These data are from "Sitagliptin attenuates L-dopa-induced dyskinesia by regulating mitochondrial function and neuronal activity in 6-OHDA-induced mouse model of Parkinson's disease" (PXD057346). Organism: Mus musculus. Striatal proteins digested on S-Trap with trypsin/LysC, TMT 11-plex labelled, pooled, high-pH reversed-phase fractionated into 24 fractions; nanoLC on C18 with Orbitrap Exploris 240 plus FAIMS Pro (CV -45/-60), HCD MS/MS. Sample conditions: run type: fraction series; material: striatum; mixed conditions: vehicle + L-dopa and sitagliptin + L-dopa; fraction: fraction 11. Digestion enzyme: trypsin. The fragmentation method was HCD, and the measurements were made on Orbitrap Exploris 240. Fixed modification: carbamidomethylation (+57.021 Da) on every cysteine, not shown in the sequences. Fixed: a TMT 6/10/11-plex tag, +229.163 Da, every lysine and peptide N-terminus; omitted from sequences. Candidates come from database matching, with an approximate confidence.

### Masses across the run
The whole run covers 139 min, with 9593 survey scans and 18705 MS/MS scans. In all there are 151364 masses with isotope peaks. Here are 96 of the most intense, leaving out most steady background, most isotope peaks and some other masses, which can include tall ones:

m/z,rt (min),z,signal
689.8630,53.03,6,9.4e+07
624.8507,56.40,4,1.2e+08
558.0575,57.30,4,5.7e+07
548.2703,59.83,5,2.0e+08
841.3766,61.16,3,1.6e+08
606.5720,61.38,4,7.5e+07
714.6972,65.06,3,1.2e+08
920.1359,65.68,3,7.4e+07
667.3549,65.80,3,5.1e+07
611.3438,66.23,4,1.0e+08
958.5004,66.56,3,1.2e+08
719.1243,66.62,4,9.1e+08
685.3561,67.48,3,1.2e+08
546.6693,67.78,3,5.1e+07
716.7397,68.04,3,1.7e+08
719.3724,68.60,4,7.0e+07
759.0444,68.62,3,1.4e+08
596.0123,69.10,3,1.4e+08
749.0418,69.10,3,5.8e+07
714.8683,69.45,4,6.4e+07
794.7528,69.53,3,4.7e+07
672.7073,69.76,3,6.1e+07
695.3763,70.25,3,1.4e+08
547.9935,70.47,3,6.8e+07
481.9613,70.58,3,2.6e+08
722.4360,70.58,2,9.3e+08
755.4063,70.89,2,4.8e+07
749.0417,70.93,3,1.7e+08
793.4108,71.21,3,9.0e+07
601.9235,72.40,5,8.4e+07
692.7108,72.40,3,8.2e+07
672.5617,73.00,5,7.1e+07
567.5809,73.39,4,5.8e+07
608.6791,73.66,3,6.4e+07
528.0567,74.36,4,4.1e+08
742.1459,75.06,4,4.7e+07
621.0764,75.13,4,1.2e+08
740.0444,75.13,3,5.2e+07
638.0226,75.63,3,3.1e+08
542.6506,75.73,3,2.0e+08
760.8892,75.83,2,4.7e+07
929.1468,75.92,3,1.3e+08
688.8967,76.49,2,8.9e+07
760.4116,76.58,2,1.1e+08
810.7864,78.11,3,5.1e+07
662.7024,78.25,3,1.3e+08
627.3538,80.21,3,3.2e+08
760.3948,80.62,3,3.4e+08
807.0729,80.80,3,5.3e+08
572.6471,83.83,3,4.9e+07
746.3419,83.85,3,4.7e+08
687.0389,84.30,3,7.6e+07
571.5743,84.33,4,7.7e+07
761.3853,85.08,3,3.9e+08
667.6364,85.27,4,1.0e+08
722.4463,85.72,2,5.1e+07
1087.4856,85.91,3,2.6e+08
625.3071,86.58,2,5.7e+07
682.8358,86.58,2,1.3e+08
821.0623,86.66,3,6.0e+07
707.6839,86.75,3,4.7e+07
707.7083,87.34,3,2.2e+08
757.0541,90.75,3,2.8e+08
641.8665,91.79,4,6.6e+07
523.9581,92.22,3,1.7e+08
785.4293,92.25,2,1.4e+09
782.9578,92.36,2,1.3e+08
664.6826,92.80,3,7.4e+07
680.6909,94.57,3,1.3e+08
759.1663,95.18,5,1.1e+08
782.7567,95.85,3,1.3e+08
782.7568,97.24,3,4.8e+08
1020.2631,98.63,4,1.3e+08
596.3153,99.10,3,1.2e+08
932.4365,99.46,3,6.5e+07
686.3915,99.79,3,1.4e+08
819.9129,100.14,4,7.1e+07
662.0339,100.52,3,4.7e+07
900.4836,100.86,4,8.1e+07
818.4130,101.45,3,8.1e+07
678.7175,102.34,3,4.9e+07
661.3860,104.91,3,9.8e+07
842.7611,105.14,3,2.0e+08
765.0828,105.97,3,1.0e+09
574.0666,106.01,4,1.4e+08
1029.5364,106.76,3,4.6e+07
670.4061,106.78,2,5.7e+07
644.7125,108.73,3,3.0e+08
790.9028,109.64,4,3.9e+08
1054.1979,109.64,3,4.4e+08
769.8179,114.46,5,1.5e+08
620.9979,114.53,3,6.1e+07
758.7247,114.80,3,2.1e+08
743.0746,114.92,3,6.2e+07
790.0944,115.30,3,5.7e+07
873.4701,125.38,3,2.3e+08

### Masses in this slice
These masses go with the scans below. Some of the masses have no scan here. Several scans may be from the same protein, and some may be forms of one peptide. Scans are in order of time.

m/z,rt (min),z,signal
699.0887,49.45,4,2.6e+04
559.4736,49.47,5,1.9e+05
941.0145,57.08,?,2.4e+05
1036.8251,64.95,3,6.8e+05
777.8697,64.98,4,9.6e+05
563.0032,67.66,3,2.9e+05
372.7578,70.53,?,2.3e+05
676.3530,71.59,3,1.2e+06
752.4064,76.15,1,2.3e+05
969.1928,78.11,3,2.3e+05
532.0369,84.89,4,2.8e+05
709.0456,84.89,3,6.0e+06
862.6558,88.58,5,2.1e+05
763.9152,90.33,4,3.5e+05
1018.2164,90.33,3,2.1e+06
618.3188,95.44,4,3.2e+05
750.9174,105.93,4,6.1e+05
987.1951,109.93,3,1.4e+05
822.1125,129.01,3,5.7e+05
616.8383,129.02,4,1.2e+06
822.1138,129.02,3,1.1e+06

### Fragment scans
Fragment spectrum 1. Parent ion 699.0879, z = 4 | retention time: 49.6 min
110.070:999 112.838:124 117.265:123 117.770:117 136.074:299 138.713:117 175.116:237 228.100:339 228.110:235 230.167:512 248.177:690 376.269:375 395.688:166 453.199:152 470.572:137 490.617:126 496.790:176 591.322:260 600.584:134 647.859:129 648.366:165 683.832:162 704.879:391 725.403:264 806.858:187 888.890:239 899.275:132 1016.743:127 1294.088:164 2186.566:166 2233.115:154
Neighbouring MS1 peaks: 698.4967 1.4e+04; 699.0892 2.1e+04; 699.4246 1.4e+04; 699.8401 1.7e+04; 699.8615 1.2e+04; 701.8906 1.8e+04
First choice: GRGLEYLYLNVHDEDRDDQTR - 90%
From: Cytoplasmic dynein 1 light intermediate chain 1 (Dync1li1, Q8R1Q8)
Explained peaks: 110.070 imm H | 230.167 intact tag | 704.879 b10 2+ | 136.074 imm Y | 725.403 b5-NH3 | 591.322 b8 2+ | 175.116 y1 | 806.858 y13 2+ | 395.688 y6 2+ | 648.366 b9 2+ isotope | 453.199 y7 2+ | 647.859 b9 2+

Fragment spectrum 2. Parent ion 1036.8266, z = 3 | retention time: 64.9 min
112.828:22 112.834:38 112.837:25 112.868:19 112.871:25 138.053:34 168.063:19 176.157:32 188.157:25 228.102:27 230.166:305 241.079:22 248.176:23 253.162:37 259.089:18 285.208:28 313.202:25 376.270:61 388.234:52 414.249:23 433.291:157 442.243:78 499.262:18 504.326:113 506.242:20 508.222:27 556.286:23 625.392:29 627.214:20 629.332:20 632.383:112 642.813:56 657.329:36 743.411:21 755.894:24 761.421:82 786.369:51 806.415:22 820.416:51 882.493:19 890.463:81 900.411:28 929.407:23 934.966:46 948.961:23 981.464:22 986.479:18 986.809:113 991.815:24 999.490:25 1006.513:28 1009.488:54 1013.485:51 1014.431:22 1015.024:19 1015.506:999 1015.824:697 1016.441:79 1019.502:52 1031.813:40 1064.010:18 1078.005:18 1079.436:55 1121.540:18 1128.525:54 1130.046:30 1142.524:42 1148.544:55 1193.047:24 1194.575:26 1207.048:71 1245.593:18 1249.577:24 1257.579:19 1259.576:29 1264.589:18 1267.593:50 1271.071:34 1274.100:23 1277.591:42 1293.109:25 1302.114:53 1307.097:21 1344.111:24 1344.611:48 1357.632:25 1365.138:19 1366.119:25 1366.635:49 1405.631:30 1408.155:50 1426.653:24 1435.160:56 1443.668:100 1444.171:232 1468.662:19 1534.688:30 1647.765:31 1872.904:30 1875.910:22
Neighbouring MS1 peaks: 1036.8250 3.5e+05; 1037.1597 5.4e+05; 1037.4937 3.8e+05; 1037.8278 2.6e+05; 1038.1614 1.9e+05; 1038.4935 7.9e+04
First choice: M[Oxidation]EGGTENDLRILEQEEEEEQAGK - 99%
From: Serrate RNA effector molecule homolog (Srrt, Q99MR6)
Explained peaks: 230.166 intact tag | 433.291 y2 | 504.326 y3 | 632.383 y4 | 761.421 y5 | 890.463 y6 | 442.243 b2-CH4SO | 376.270 y1 | 1079.436 b8 | 1148.544 y8 | 1128.525 b9-CH4SO | 1302.114 y21 2+ | 1019.502 y7 | 786.369 b6-CH4SO | 1366.635 y22 2+ | 1277.591 y9 | 657.329 b5-CH4SO | 1647.765 y12 | 1534.688 y11 | 1130.046 y17 2+ | 1405.631 y10 | 1259.576 y9-H2O | 900.411 b7-CH4SO | 1006.513 y15-H2O 2+ | 1194.575 y18 2+ | 1357.632 y22-H2O 2+ | 1293.109 y21-H2O 2+ | 556.286 b4-CH4SO | 743.411 y5-H2O | 506.242 b2 | 499.262 b3-CH4SO | 1264.589 y20-H2O 2+ | 1121.540 y17-NH3 2+

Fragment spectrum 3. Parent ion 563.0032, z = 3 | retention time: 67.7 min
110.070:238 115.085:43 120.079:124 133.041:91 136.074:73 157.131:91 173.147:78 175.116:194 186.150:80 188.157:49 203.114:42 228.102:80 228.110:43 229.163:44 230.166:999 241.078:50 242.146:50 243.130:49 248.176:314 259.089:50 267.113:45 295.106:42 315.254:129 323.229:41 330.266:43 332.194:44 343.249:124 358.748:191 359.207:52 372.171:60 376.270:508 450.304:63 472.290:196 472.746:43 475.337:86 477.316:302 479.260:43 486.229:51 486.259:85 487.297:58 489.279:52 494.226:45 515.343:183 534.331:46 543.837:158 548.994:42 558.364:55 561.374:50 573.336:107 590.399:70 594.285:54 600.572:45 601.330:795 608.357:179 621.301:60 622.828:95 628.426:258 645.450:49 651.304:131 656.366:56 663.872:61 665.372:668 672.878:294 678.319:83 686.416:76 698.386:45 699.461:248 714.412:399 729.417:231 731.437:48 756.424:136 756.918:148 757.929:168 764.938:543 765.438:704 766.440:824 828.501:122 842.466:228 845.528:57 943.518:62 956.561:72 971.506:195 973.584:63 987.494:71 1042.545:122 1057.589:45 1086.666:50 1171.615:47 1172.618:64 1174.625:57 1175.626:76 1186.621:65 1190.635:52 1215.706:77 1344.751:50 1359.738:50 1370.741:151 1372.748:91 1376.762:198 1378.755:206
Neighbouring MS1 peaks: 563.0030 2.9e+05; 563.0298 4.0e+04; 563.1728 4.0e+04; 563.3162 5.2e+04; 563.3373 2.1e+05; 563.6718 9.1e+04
First choice: IEELQEALRK - 99%
From: Protein Hook homolog 3 (Hook3, Q8BUK6)
Explained peaks: 230.166 intact tag | 601.330 b3 | 376.270 y1 | 714.412 b4 | 672.878 y9 2+ | 628.426 y3-NH3 | 699.461 y4-NH3 | 842.466 b5 | 472.290 b2 | 971.506 b6 | 358.748 y4 2+ | 515.343 y2-NH3 | 608.357 y8 2+ | 543.837 y7 2+ | 315.254 a1 | 343.249 b1 | 1042.545 b7 | 828.501 y5-NH3 | 573.336 a3 | 1215.706 y8 | 686.416 a4 | 956.561 y6-NH3 | 973.584 y6 | 943.518 a6 | 663.872 y9-H2O 2+ | 372.171 int. EEL | 487.297 y6 2+ | 845.528 y5 | 656.366 b9 2+ | 1344.751 y9 | 1086.666 y7 | 645.450 y3 | 323.229 y3 2+

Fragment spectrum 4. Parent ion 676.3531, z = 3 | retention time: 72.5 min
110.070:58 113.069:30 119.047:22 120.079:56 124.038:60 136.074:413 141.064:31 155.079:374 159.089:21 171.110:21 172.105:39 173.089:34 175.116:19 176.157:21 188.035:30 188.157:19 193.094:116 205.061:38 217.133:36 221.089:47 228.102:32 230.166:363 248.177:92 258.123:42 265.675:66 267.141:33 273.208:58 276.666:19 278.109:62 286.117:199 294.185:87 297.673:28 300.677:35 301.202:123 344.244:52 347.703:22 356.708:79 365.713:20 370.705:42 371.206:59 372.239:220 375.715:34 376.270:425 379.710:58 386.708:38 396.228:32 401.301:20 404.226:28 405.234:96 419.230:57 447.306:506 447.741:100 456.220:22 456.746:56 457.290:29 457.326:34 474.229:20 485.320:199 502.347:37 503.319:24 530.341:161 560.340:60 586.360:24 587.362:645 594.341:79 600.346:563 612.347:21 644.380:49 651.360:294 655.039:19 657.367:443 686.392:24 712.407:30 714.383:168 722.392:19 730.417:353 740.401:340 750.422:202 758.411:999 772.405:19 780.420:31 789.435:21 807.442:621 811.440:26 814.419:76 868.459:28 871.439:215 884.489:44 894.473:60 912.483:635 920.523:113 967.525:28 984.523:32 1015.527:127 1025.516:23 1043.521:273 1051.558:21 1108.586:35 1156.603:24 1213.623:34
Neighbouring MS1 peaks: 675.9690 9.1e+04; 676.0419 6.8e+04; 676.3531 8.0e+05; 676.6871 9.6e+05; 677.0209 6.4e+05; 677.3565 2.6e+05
First choice: AALDGTPGMIGYGM[Oxidation]AK - 99%
From: Dihydropteridine reductase (Qdpr, Q8BVI4)
Explained peaks: 758.411 b6 | 587.362 y4-CH4SO | 912.483 b8 | 807.442 y6-CH4SO | 600.346 b4 | 447.306 y2 | 657.367 b5 | 376.270 y1 | 136.074 imm Y | 155.079 int. PG | 230.166 intact tag | 730.417 a6 | 740.401 b6-H2O | 651.360 y4 | 1043.521 b9 | 372.239 b2 | 871.439 y6 | 750.422 y5-CH4SO | 286.117 int. PGM | 485.320 b3 | 530.341 y3-CH4SO | 1015.527 a9 | 301.202 b1 | 193.094 int. GY-CO | 920.523 y7-CH4SO | 594.341 y3 | 814.419 y5 | 265.675 y3-CH4SO 2+ | 278.109 int. GYG | 894.473 b8-H2O | 273.208 a1 | 344.244 a2 | 221.089 int. GY | 884.489 a8 | 205.061 int. GM[Oxidation] | 1108.586 y9-CH4SO | 1213.623 b11 | 457.326 a3 | 984.523 y7 | 297.673 y3 2+ | 1156.603 b10 | 1025.516 b9-H2O | 456.220 int. PGMIG | 171.110 int. IG | 1051.558 y8-CH4SO

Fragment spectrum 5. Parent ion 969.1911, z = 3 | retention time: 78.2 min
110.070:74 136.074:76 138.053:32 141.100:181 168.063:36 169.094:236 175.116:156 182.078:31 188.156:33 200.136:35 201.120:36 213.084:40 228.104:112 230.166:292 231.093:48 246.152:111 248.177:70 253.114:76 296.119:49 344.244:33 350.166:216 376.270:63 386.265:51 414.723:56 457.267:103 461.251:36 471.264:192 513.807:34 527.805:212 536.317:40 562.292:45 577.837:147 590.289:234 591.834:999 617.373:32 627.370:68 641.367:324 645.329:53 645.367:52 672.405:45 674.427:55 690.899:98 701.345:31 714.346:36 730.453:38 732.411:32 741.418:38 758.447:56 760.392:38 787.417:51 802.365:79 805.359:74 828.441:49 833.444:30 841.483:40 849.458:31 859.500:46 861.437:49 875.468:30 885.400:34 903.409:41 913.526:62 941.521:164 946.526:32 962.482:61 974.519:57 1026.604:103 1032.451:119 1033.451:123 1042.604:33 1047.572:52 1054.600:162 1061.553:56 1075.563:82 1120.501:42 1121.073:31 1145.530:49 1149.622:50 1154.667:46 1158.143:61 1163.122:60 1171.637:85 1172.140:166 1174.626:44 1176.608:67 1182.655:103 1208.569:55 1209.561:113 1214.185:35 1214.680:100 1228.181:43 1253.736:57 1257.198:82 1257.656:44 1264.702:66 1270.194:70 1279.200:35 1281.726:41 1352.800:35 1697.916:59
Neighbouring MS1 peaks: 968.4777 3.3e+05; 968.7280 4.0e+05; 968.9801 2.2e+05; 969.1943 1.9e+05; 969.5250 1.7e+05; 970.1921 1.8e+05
First choice: RPNSGSLIQVVTTDGKTELTPAY - 99%
From: Dihydropteridine reductase (Qdpr, Q8BVI4)
Explained peaks: 591.834 b9 2+ | 641.367 b10 2+ | 230.166 intact tag | 350.166 y3 | 527.805 b8 2+ | 471.264 b7 2+ | 1172.140 b18 2+ isotope | 941.521 b7 | 1054.600 b8 | 1026.604 a8 | 1182.655 b9 | 690.899 b11 2+ | 1171.637 b18 2+ | 253.114 y2 | 136.074 imm Y | 1270.194 b20-NH3 2+ | 1264.702 b10-NH3 | 913.526 a7 | 1163.122 b18-NH3 2+ | 1697.916 b14 | 974.519 y16-NH3 2+ | 1253.736 a10 | 414.723 b6 2+ | 645.367 int. GKTE | 386.265 b1 | 828.441 b6 | 1154.667 a9 | 1228.181 b19 2+ | 1281.726 b10 | 732.411 b12-H2O 2+ | 182.078 y1 | 849.458 b14 2+

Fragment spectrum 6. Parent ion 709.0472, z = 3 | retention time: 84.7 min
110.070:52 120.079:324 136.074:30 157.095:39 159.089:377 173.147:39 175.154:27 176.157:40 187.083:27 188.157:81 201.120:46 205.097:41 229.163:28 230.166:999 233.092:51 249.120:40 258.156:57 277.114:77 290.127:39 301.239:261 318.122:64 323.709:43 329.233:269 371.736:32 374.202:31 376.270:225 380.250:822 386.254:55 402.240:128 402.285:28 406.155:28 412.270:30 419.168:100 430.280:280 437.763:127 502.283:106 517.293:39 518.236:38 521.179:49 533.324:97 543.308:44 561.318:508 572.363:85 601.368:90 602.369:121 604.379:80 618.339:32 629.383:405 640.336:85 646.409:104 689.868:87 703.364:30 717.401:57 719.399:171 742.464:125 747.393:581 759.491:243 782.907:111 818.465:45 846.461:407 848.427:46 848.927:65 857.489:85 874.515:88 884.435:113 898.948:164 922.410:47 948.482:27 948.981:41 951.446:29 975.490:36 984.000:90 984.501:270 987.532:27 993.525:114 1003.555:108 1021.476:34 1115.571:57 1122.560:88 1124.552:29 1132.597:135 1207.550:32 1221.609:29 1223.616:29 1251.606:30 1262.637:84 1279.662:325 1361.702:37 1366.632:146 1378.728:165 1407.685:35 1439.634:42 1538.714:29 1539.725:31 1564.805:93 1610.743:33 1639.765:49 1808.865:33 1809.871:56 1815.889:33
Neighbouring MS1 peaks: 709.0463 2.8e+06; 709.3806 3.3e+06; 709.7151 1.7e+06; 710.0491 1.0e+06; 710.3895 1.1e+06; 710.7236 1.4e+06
First choice: VTMWVFEEDIGGRK - 99%
From: Glycerol-3-phosphate dehydrogenase [NAD(+)], cytoplasmic (Gpd1, P13707)
Explained peaks: 230.166 intact tag | 380.250 y5 2+ | 747.393 b4 | 561.318 b3 | 846.461 b5 | 629.383 y4-NH3 | 159.089 imm W | 1279.662 y9 | 120.079 imm F | 430.280 b2 | 329.233 b1 | 301.239 a1 | 759.491 y5 | 376.270 y1 | 719.399 a4 | 1378.728 y10 | 898.948 y13 2+ | 1366.632 b9 | 1132.597 y8 | 437.763 y6 2+ | 742.464 y5-NH3 | 993.525 b6 | 782.907 y11 2+ | 1003.555 y7 | 502.283 y7 2+ | 646.409 y4 | 419.168 int. TMW | 533.324 a3 | 1564.805 y11 | 1122.560 b7 | 874.515 y6 | 689.868 y10 2+ | 857.489 y6-NH3 | 572.363 y3-NH3 | 640.336 y9 2+ | 1262.637 y9-NH3 | 277.114 int. FE | 848.927 y12 2+ isotope | 318.122 int. MW | 1115.571 y8-NH3 | 233.092 int. TM | 521.179 int. FEED | 848.427 y12 2+ | 818.465 a5 | 543.308 b3-H2O | 323.709 y4 2+ | 205.097 int. TM-CO | 249.120 int. FE-CO | 290.127 int. MW-CO | 518.236 int. TMWV | 1361.702 y10-NH3 | 371.736 y5-NH3 2+ | 1251.606 b8 | 412.270 b2-H2O | 703.364 p-NH3 3+ | 1223.616 a8 | 402.285 a2 | 406.155 int. FEE

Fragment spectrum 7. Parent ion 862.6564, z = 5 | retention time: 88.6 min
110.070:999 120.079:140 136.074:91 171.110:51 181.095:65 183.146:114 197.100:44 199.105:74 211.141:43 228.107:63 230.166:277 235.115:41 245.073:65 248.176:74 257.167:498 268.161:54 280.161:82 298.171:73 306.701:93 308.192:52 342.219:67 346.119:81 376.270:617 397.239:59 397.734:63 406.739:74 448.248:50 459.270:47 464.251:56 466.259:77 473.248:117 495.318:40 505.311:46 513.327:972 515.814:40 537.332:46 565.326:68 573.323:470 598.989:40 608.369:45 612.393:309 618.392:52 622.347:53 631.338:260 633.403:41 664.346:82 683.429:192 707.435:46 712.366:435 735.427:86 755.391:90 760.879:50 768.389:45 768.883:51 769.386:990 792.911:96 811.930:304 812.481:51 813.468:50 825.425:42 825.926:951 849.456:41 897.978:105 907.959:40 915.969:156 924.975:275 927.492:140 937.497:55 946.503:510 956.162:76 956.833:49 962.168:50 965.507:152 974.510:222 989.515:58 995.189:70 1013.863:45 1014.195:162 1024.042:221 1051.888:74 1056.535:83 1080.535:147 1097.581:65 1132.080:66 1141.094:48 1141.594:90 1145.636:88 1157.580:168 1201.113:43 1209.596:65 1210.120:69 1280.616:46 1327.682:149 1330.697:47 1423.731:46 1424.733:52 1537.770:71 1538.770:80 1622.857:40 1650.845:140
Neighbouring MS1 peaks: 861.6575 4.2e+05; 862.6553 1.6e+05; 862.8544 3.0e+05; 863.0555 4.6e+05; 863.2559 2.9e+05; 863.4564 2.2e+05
First choice: QDSKLDYDNIPTVVFSHPPIGTVGLTEDEAVHK - 98%
From: Glutathione reductase, mitochondrial (Gsr, P47791)
Explained peaks: 110.070 imm H | 769.386 b9 2+ | 513.327 y2 | 825.926 b10 2+ | 376.270 y1 | 946.503 y16 2+ | 257.167 y2 2+ | 573.323 b6 2+ | 712.366 b8 2+ | 612.393 y3 | 230.166 intact tag | 924.975 b12 2+ | 631.338 y16 3+ | 974.510 b13 2+ | 1024.042 b14 2+ | 683.429 y4 | 1157.580 y8 | 915.969 b12-H2O 2+ | 965.507 b13-H2O 2+ | 1327.682 y10 | 927.492 y6 | 120.079 imm F | 1650.845 b10 | 473.248 b2 | 183.146 int. IP-CO | 897.978 y15 2+ | 792.911 y13 2+ | 306.701 y3 2+ | 136.074 imm Y | 755.391 y12-H2O 2+ | 1141.594 b16 2+ isotope | 1145.636 b6 | 1056.535 y7 | 664.346 y10 2+ | 280.161 int. PTV-H2O | 346.119 int. TED | 1538.770 b9 isotope | 466.259 int. PPIGT | 199.105 int. PT | 406.739 y5 2+ | 298.171 int. PTV | 1537.770 b9 | 565.326 int. PPIGTV | 342.219 y4 2+ | 1132.080 y19 2+ | 181.095 int. PT-H2O | 245.073 int. ED | 1097.581 b15 2+ | 397.734 y5-H2O 2+ | 397.239 int. PTVV | 464.251 y6 2+ | 937.497 y16-H2O 2+ | 268.161 int. PIG | 308.192 int. PPI | 1424.733 b8 isotope | 171.110 int. IG | 760.879 b9-NH3 2+ | 1141.094 b16 2+ | 459.270 b4 2+ | 1423.731 b8 | 1013.863 b24 3+ | 1201.113 b17-NH3 2+ | 211.141 int. IP | 235.115 int. HP | 849.456 y14 2+ | 1622.857 a10 | 515.814 b5 2+ | 495.318 y2-H2O | 598.989 y15 3+

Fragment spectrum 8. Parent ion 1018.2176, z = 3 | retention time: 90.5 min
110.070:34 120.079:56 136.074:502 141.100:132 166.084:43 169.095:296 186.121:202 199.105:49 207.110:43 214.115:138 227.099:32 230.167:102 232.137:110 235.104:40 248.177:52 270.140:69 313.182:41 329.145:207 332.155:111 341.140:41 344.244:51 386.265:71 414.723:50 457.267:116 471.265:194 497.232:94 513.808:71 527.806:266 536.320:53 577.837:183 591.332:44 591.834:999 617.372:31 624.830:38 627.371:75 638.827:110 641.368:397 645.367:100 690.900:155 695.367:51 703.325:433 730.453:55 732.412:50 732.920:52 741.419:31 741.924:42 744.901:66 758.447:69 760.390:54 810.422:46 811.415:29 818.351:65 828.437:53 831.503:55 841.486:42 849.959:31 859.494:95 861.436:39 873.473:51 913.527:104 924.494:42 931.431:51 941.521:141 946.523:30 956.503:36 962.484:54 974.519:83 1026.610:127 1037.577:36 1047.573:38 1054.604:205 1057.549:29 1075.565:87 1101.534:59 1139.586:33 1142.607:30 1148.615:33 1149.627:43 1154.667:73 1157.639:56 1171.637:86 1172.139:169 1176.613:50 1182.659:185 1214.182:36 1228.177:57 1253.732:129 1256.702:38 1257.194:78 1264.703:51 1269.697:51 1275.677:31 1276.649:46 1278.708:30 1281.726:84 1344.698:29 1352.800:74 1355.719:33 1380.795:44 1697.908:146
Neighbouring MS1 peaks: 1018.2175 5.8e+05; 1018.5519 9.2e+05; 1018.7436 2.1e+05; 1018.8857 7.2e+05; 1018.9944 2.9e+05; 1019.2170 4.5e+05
Against scan 5, the neutral mass is about 147.08 Da heavier. Recurring here: that scan's b9, b9 2+, b10, b10 2+, b11 2+, b14, b18 2+ and b19 2+.
First choice: RPNSGSLIQVVTTDGKTELTPAYF - 99%
From: Dihydropteridine reductase (Qdpr, Q8BVI4)
Explained peaks: 591.834 b9 2+ | 136.074 imm Y | 641.368 b10 2+ | 169.095 int. PA | 527.806 b8 2+ | 329.145 y2 | 1054.604 b8 | 471.265 b7 2+ | 1182.659 b9 | 1172.139 b18 2+ isotope | 690.900 b11 2+ | 1697.908 b14 | 941.521 b7 | 141.100 int. PA-CO | 1253.732 a10 | 1026.610 a8 | 332.155 int. PAY | 913.527 a7 | 230.167 intact tag | 645.367 int. GKTE | 497.232 y4 | 1171.637 b18 2+ | 1281.726 b10 | 1352.800 a11 | 1154.667 a9 | 386.265 b1 | 270.140 int. TPA | 1228.177 b19 2+ | 120.079 imm F | 828.437 b6 | 732.920 b12-H2O 2+ isotope | 1269.697 b20-H2O 2+ | 1264.703 b10-NH3 | 414.723 b6 2+ | 1176.613 y20-NH3 2+ | 732.412 b12-H2O 2+ | 199.105 int. TP | 810.422 b6-H2O | 1276.649 y22-H2O 2+ | 1380.795 b11 | 166.084 y1 | 207.110 int. AY-CO | 924.494 b7-NH3 | 235.104 int. AY | 1037.577 b8-NH3 | 1355.719 y10 | 1278.708 b20 2+ | 811.415 b6-NH3

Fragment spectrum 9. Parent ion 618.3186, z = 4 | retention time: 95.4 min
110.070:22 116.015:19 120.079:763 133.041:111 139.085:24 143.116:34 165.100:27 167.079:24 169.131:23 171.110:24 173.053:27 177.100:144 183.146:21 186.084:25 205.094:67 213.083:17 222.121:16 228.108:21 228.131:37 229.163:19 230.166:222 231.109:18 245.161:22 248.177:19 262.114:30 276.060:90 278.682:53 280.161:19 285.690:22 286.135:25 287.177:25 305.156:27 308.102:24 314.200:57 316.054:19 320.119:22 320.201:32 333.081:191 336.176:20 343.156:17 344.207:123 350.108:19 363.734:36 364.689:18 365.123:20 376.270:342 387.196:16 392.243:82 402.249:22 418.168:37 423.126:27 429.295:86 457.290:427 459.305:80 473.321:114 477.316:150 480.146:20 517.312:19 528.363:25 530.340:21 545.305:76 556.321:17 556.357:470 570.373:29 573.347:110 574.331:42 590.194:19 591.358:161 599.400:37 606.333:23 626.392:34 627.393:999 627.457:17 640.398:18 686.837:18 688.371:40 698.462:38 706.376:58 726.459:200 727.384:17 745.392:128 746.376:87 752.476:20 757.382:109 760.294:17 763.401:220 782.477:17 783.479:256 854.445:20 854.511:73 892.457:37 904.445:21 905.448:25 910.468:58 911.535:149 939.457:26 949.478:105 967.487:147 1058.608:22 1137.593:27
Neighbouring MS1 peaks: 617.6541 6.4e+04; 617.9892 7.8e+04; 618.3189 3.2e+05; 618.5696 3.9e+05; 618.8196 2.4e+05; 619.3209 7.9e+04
First choice: NIVAVGAGFCDGLGFGDNTK - 99%
From: Glycerol-3-phosphate dehydrogenase [NAD(+)], cytoplasmic (Gpd1, P13707)
Explained peaks: 627.393 b4 | 120.079 imm F | 556.357 b3 | 457.290 b2 | 376.270 y1 | 783.479 b6 | 230.166 intact tag | 763.401 y5 | 726.459 b5 | 333.081 int. CDG | 591.358 y3 | 477.316 y2 | 911.535 b8 | 967.487 y7 | 177.100 int. GF-CO | 745.392 y5-H2O | 344.207 b1 | 133.041 imm C(cam) | 573.347 y3-H2O | 949.478 y7-H2O | 276.060 int. CD | 746.376 y5-NH3 | 429.295 a2 | 459.305 y2-H2O | 854.511 b7 | 205.094 int. GF | 910.468 y6 | 706.376 y4 | 574.331 y3-NH3 | 688.371 y4-H2O | 698.462 a5 | 228.131 int. AVG | 892.457 y6-H2O | 599.400 a4 | 143.116 int. VA-CO | 262.114 int. GFG | 173.053 int. DG | 423.126 int. FCD | 1137.593 y9 | 186.084 int. GAG | 286.135 int. DGL | 287.177 y3-H2O 2+ | 528.363 a3 | 308.102 int. FC | 171.110 int. VA | 320.119 int. FGD | 1058.608 b9 | 365.123 int. GFC | 480.146 int. GFCD | 343.156 int. DGLG

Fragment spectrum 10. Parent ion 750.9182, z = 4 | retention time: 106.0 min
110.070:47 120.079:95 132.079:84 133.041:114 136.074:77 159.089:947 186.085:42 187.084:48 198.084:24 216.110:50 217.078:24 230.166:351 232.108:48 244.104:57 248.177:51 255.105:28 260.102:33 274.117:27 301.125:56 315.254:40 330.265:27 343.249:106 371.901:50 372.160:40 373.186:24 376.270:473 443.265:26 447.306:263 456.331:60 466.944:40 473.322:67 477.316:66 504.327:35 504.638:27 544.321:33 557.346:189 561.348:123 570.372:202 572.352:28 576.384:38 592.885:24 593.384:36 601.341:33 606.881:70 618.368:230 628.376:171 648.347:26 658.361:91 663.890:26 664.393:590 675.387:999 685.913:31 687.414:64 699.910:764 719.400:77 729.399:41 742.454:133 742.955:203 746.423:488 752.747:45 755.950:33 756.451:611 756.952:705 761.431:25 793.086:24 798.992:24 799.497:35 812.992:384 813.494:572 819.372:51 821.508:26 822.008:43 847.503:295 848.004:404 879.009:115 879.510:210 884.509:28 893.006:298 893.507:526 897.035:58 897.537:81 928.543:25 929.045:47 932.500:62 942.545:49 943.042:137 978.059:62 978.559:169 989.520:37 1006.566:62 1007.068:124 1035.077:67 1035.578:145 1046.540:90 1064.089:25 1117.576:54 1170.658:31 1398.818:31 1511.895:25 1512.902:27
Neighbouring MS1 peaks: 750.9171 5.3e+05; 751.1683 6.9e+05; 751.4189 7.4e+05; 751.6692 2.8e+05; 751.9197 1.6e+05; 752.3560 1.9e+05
First choice: LLGDQKVDAILCVAGGWAGGNAK - 99%
From: Dihydropteridine reductase (Qdpr, Q8BVI4)
Explained peaks: 675.387 y5 | 159.089 imm W | 699.910 b9 2+ | 756.952 b10 2+ isotope | 756.451 b10 2+ | 664.393 b8 2+ | 813.494 b11 2+ isotope | 893.507 b12 2+ isotope | 746.423 y6 | 376.270 y1 | 812.992 b11 2+ | 230.166 intact tag | 893.006 b12 2+ | 447.306 y2 | 618.368 y4 | 557.346 b6 2+ | 628.376 b4 | 1035.578 b16 2+ isotope | 1007.068 b15 2+ isotope | 561.348 y3 | 133.041 imm C(cam) | 343.249 b1 | 658.361 y5-NH3 | 1046.540 y9 | 606.881 b7 2+ | 1035.077 b16 2+ | 932.500 y7 | 978.059 b14 2+ | 1006.566 b15 2+ | 456.331 b2 | 244.104 int. GW | 301.125 int. GGW | 1117.576 y10 | 216.110 int. GW-CO | 942.545 b13 2+ | 232.108 int. CV-CO | 186.085 int. NA | 729.399 y6-NH3 | 372.160 int. AGGW | 315.254 a1 | 989.520 y8 | 544.321 y3-NH3 | 601.341 y4-NH3 | 260.102 int. CV | 1398.818 b9 | 572.352 int. KVD | 1512.902 b10 isotope | 274.117 int. LC | 1511.895 b10 | 373.186 int. LCV

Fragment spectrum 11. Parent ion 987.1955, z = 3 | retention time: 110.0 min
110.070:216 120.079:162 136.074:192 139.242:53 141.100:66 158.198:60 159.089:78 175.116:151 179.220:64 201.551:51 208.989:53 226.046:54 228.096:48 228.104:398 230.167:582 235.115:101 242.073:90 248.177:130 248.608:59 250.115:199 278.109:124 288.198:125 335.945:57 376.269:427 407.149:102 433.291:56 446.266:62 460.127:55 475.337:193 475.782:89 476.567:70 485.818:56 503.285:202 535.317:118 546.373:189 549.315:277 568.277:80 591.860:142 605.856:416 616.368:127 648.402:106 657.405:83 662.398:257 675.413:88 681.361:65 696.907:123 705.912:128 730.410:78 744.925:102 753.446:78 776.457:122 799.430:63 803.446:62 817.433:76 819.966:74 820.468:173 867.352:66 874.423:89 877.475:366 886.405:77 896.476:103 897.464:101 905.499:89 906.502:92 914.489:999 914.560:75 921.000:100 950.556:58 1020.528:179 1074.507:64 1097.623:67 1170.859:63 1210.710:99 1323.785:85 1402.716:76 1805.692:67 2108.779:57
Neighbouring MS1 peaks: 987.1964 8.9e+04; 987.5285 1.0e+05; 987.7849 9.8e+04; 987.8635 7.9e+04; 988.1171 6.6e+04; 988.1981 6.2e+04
First choice: SFKEFLLSLDDSVDETEAVK - 99%
From: Serrate RNA effector molecule homolog (Srrt, Q99MR6)
Explained peaks: 230.167 intact tag | 376.269 y1 | 605.856 b6 2+ | 877.475 b11 2+ | 549.315 b5 2+ | 662.398 b7 2+ | 475.337 y2 | 546.373 y3 | 1020.528 y7 | 120.079 imm F | 705.912 b8 2+ | 696.907 b8-H2O 2+ | 776.457 y5 | 921.000 b12 2+ | 1210.710 b6 | 906.502 y6 isotope | 905.499 y6 | 475.782 b4 2+ | 675.413 y4 | 1323.785 b7 | 657.405 y4-H2O | 753.446 b9-H2O 2+ | 819.966 b10 2+ | 1097.623 b5 | 950.556 b4

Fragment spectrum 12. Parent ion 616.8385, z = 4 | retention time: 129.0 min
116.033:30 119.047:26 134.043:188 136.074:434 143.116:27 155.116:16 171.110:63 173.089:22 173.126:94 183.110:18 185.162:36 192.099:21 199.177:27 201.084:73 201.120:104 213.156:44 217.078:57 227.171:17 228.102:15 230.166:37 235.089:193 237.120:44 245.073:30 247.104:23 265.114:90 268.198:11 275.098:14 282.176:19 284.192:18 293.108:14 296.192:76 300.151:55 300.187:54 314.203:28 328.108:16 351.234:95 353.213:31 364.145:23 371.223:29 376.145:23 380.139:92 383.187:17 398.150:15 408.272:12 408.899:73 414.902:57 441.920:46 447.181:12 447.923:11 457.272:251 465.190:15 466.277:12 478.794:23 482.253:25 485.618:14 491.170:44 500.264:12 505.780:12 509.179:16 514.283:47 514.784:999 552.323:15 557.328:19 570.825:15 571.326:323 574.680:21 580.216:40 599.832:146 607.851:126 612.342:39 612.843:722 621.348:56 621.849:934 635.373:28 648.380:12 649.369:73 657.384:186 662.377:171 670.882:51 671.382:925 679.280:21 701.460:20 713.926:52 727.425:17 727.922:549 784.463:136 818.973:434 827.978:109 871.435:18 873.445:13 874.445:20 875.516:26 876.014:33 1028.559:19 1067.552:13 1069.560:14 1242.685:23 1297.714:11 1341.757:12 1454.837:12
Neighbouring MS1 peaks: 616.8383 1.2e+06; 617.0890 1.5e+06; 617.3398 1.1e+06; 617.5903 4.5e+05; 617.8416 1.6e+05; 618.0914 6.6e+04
First choice: GGKPDDITVLLSIVAEYTD - 99%
From: Protein phosphatase PTC7 homolog (Pptc7, Q6NVE9)
Explained peaks: 514.784 b6 2+ | 621.849 b8 2+ | 671.382 b9 2+ | 612.843 b8-H2O 2+ | 727.922 b10 2+ | 136.074 imm Y | 818.973 b12-H2O 2+ | 571.326 b7 2+ | 457.272 b5 2+ | 235.089 y2 | 134.043 y1 | 662.377 b9-H2O 2+ | 784.463 b11 2+ | 827.978 b12 2+ | 201.120 int. TV | 351.234 b3 2+ | 173.126 int. TV-CO | 380.139 y3-H2O | 265.114 int. YT | 296.192 int. ITV-H2O | 201.084 int. AE | 171.110 int. VA | 217.078 y2-H2O | 300.151 int. VAE | 300.187 int. SIV | 213.156 int. VL | 237.120 int. YT-CO | 580.216 y5-H2O | 230.166 intact tag | 185.162 int. VL-CO | 876.014 b13-NH3 2+ | 116.033 y1-H2O | 371.223 int. SIVA | 314.203 int. ITV | 143.116 int. VA-CO | 199.177 int. LL-CO | 875.516 b13-H2O 2+ | 364.145 int. AEY | 1242.685 b8 | 247.104 int. YT-H2O | 173.089 int. AE-CO | 679.280 y6-H2O | 701.460 b3 | 282.176 int. SIV-H2O | 1028.559 b6 | 284.192 int. IVA | 183.110 int. TV-H2O | 227.171 int. LL | 328.108 int. PDD | 509.179 y4-H2O | 465.190 int. AEYT | 398.150 y3 | 293.108 int. EY | 275.098 int. EY-H2O | 505.780 b6-H2O 2+ | 1454.837 b10 | 1341.757 b9

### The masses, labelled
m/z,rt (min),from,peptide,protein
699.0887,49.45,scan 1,GRGLEYLYLNVHDEDRDDQTR,Dync1li1
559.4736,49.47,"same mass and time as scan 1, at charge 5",GRGLEYLYLNVHDEDRDDQTR,Dync1li1
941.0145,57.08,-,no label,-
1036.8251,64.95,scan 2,M[Oxidation]EGGTENDLRILEQEEEEEQAGK,Srrt
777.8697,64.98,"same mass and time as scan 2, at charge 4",M[Oxidation]EGGTENDLRILEQEEEEEQAGK,Srrt
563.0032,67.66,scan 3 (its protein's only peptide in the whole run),IEELQEALRK,Hook3 (rests on one peptide)
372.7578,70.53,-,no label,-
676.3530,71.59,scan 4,AALDGTPGMIGYGM[Oxidation]AK,Qdpr
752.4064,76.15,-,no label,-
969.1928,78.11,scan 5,RPNSGSLIQVVTTDGKTELTPAY,Qdpr
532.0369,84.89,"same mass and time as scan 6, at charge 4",VTMWVFEEDIGGRK,Gpd1
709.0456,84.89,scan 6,VTMWVFEEDIGGRK,Gpd1
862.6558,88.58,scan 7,QDSKLDYDNIPTVVFSHPPIGTVGLTEDEAVHK,Gsr
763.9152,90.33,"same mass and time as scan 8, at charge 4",RPNSGSLIQVVTTDGKTELTPAYF,Qdpr
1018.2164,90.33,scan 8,RPNSGSLIQVVTTDGKTELTPAYF,Qdpr
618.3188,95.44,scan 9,NIVAVGAGFCDGLGFGDNTK,Gpd1
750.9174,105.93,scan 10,LLGDQKVDAILCVAGGWAGGNAK,Qdpr
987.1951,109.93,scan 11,SFKEFLLSLDDSVDETEAVK,Srrt
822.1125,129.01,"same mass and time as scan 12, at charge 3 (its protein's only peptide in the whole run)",GGKPDDITVLLSIVAEYTD,Pptc7 (rests on one peptide)
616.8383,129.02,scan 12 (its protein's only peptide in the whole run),GGKPDDITVLLSIVAEYTD,Pptc7 (rests on one peptide)
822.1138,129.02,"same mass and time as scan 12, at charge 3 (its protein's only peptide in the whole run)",GGKPDDITVLLSIVAEYTD,Pptc7 (rests on one peptide)

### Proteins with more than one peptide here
- Scans 2 and 11: 2 peptides of Serrate RNA effector molecule homolog (Srrt, Q99MR6). These scans cover residues 151-170 and 257-279 of its 875 residues.
- Scans 4, 5, 8 and 10: 4 peptides of Dihydropteridine reductase (Qdpr, Q8BVI4). These scans cover residues 71-93, 136-151 and 218-241 of its 241 residues.
- Scans 6 and 9: 2 peptides of Glycerol-3-phosphate dehydrogenase [NAD(+)], cytoplasmic (Gpd1, P13707). These scans cover residues 36-49 and 205-224 of its 349 residues.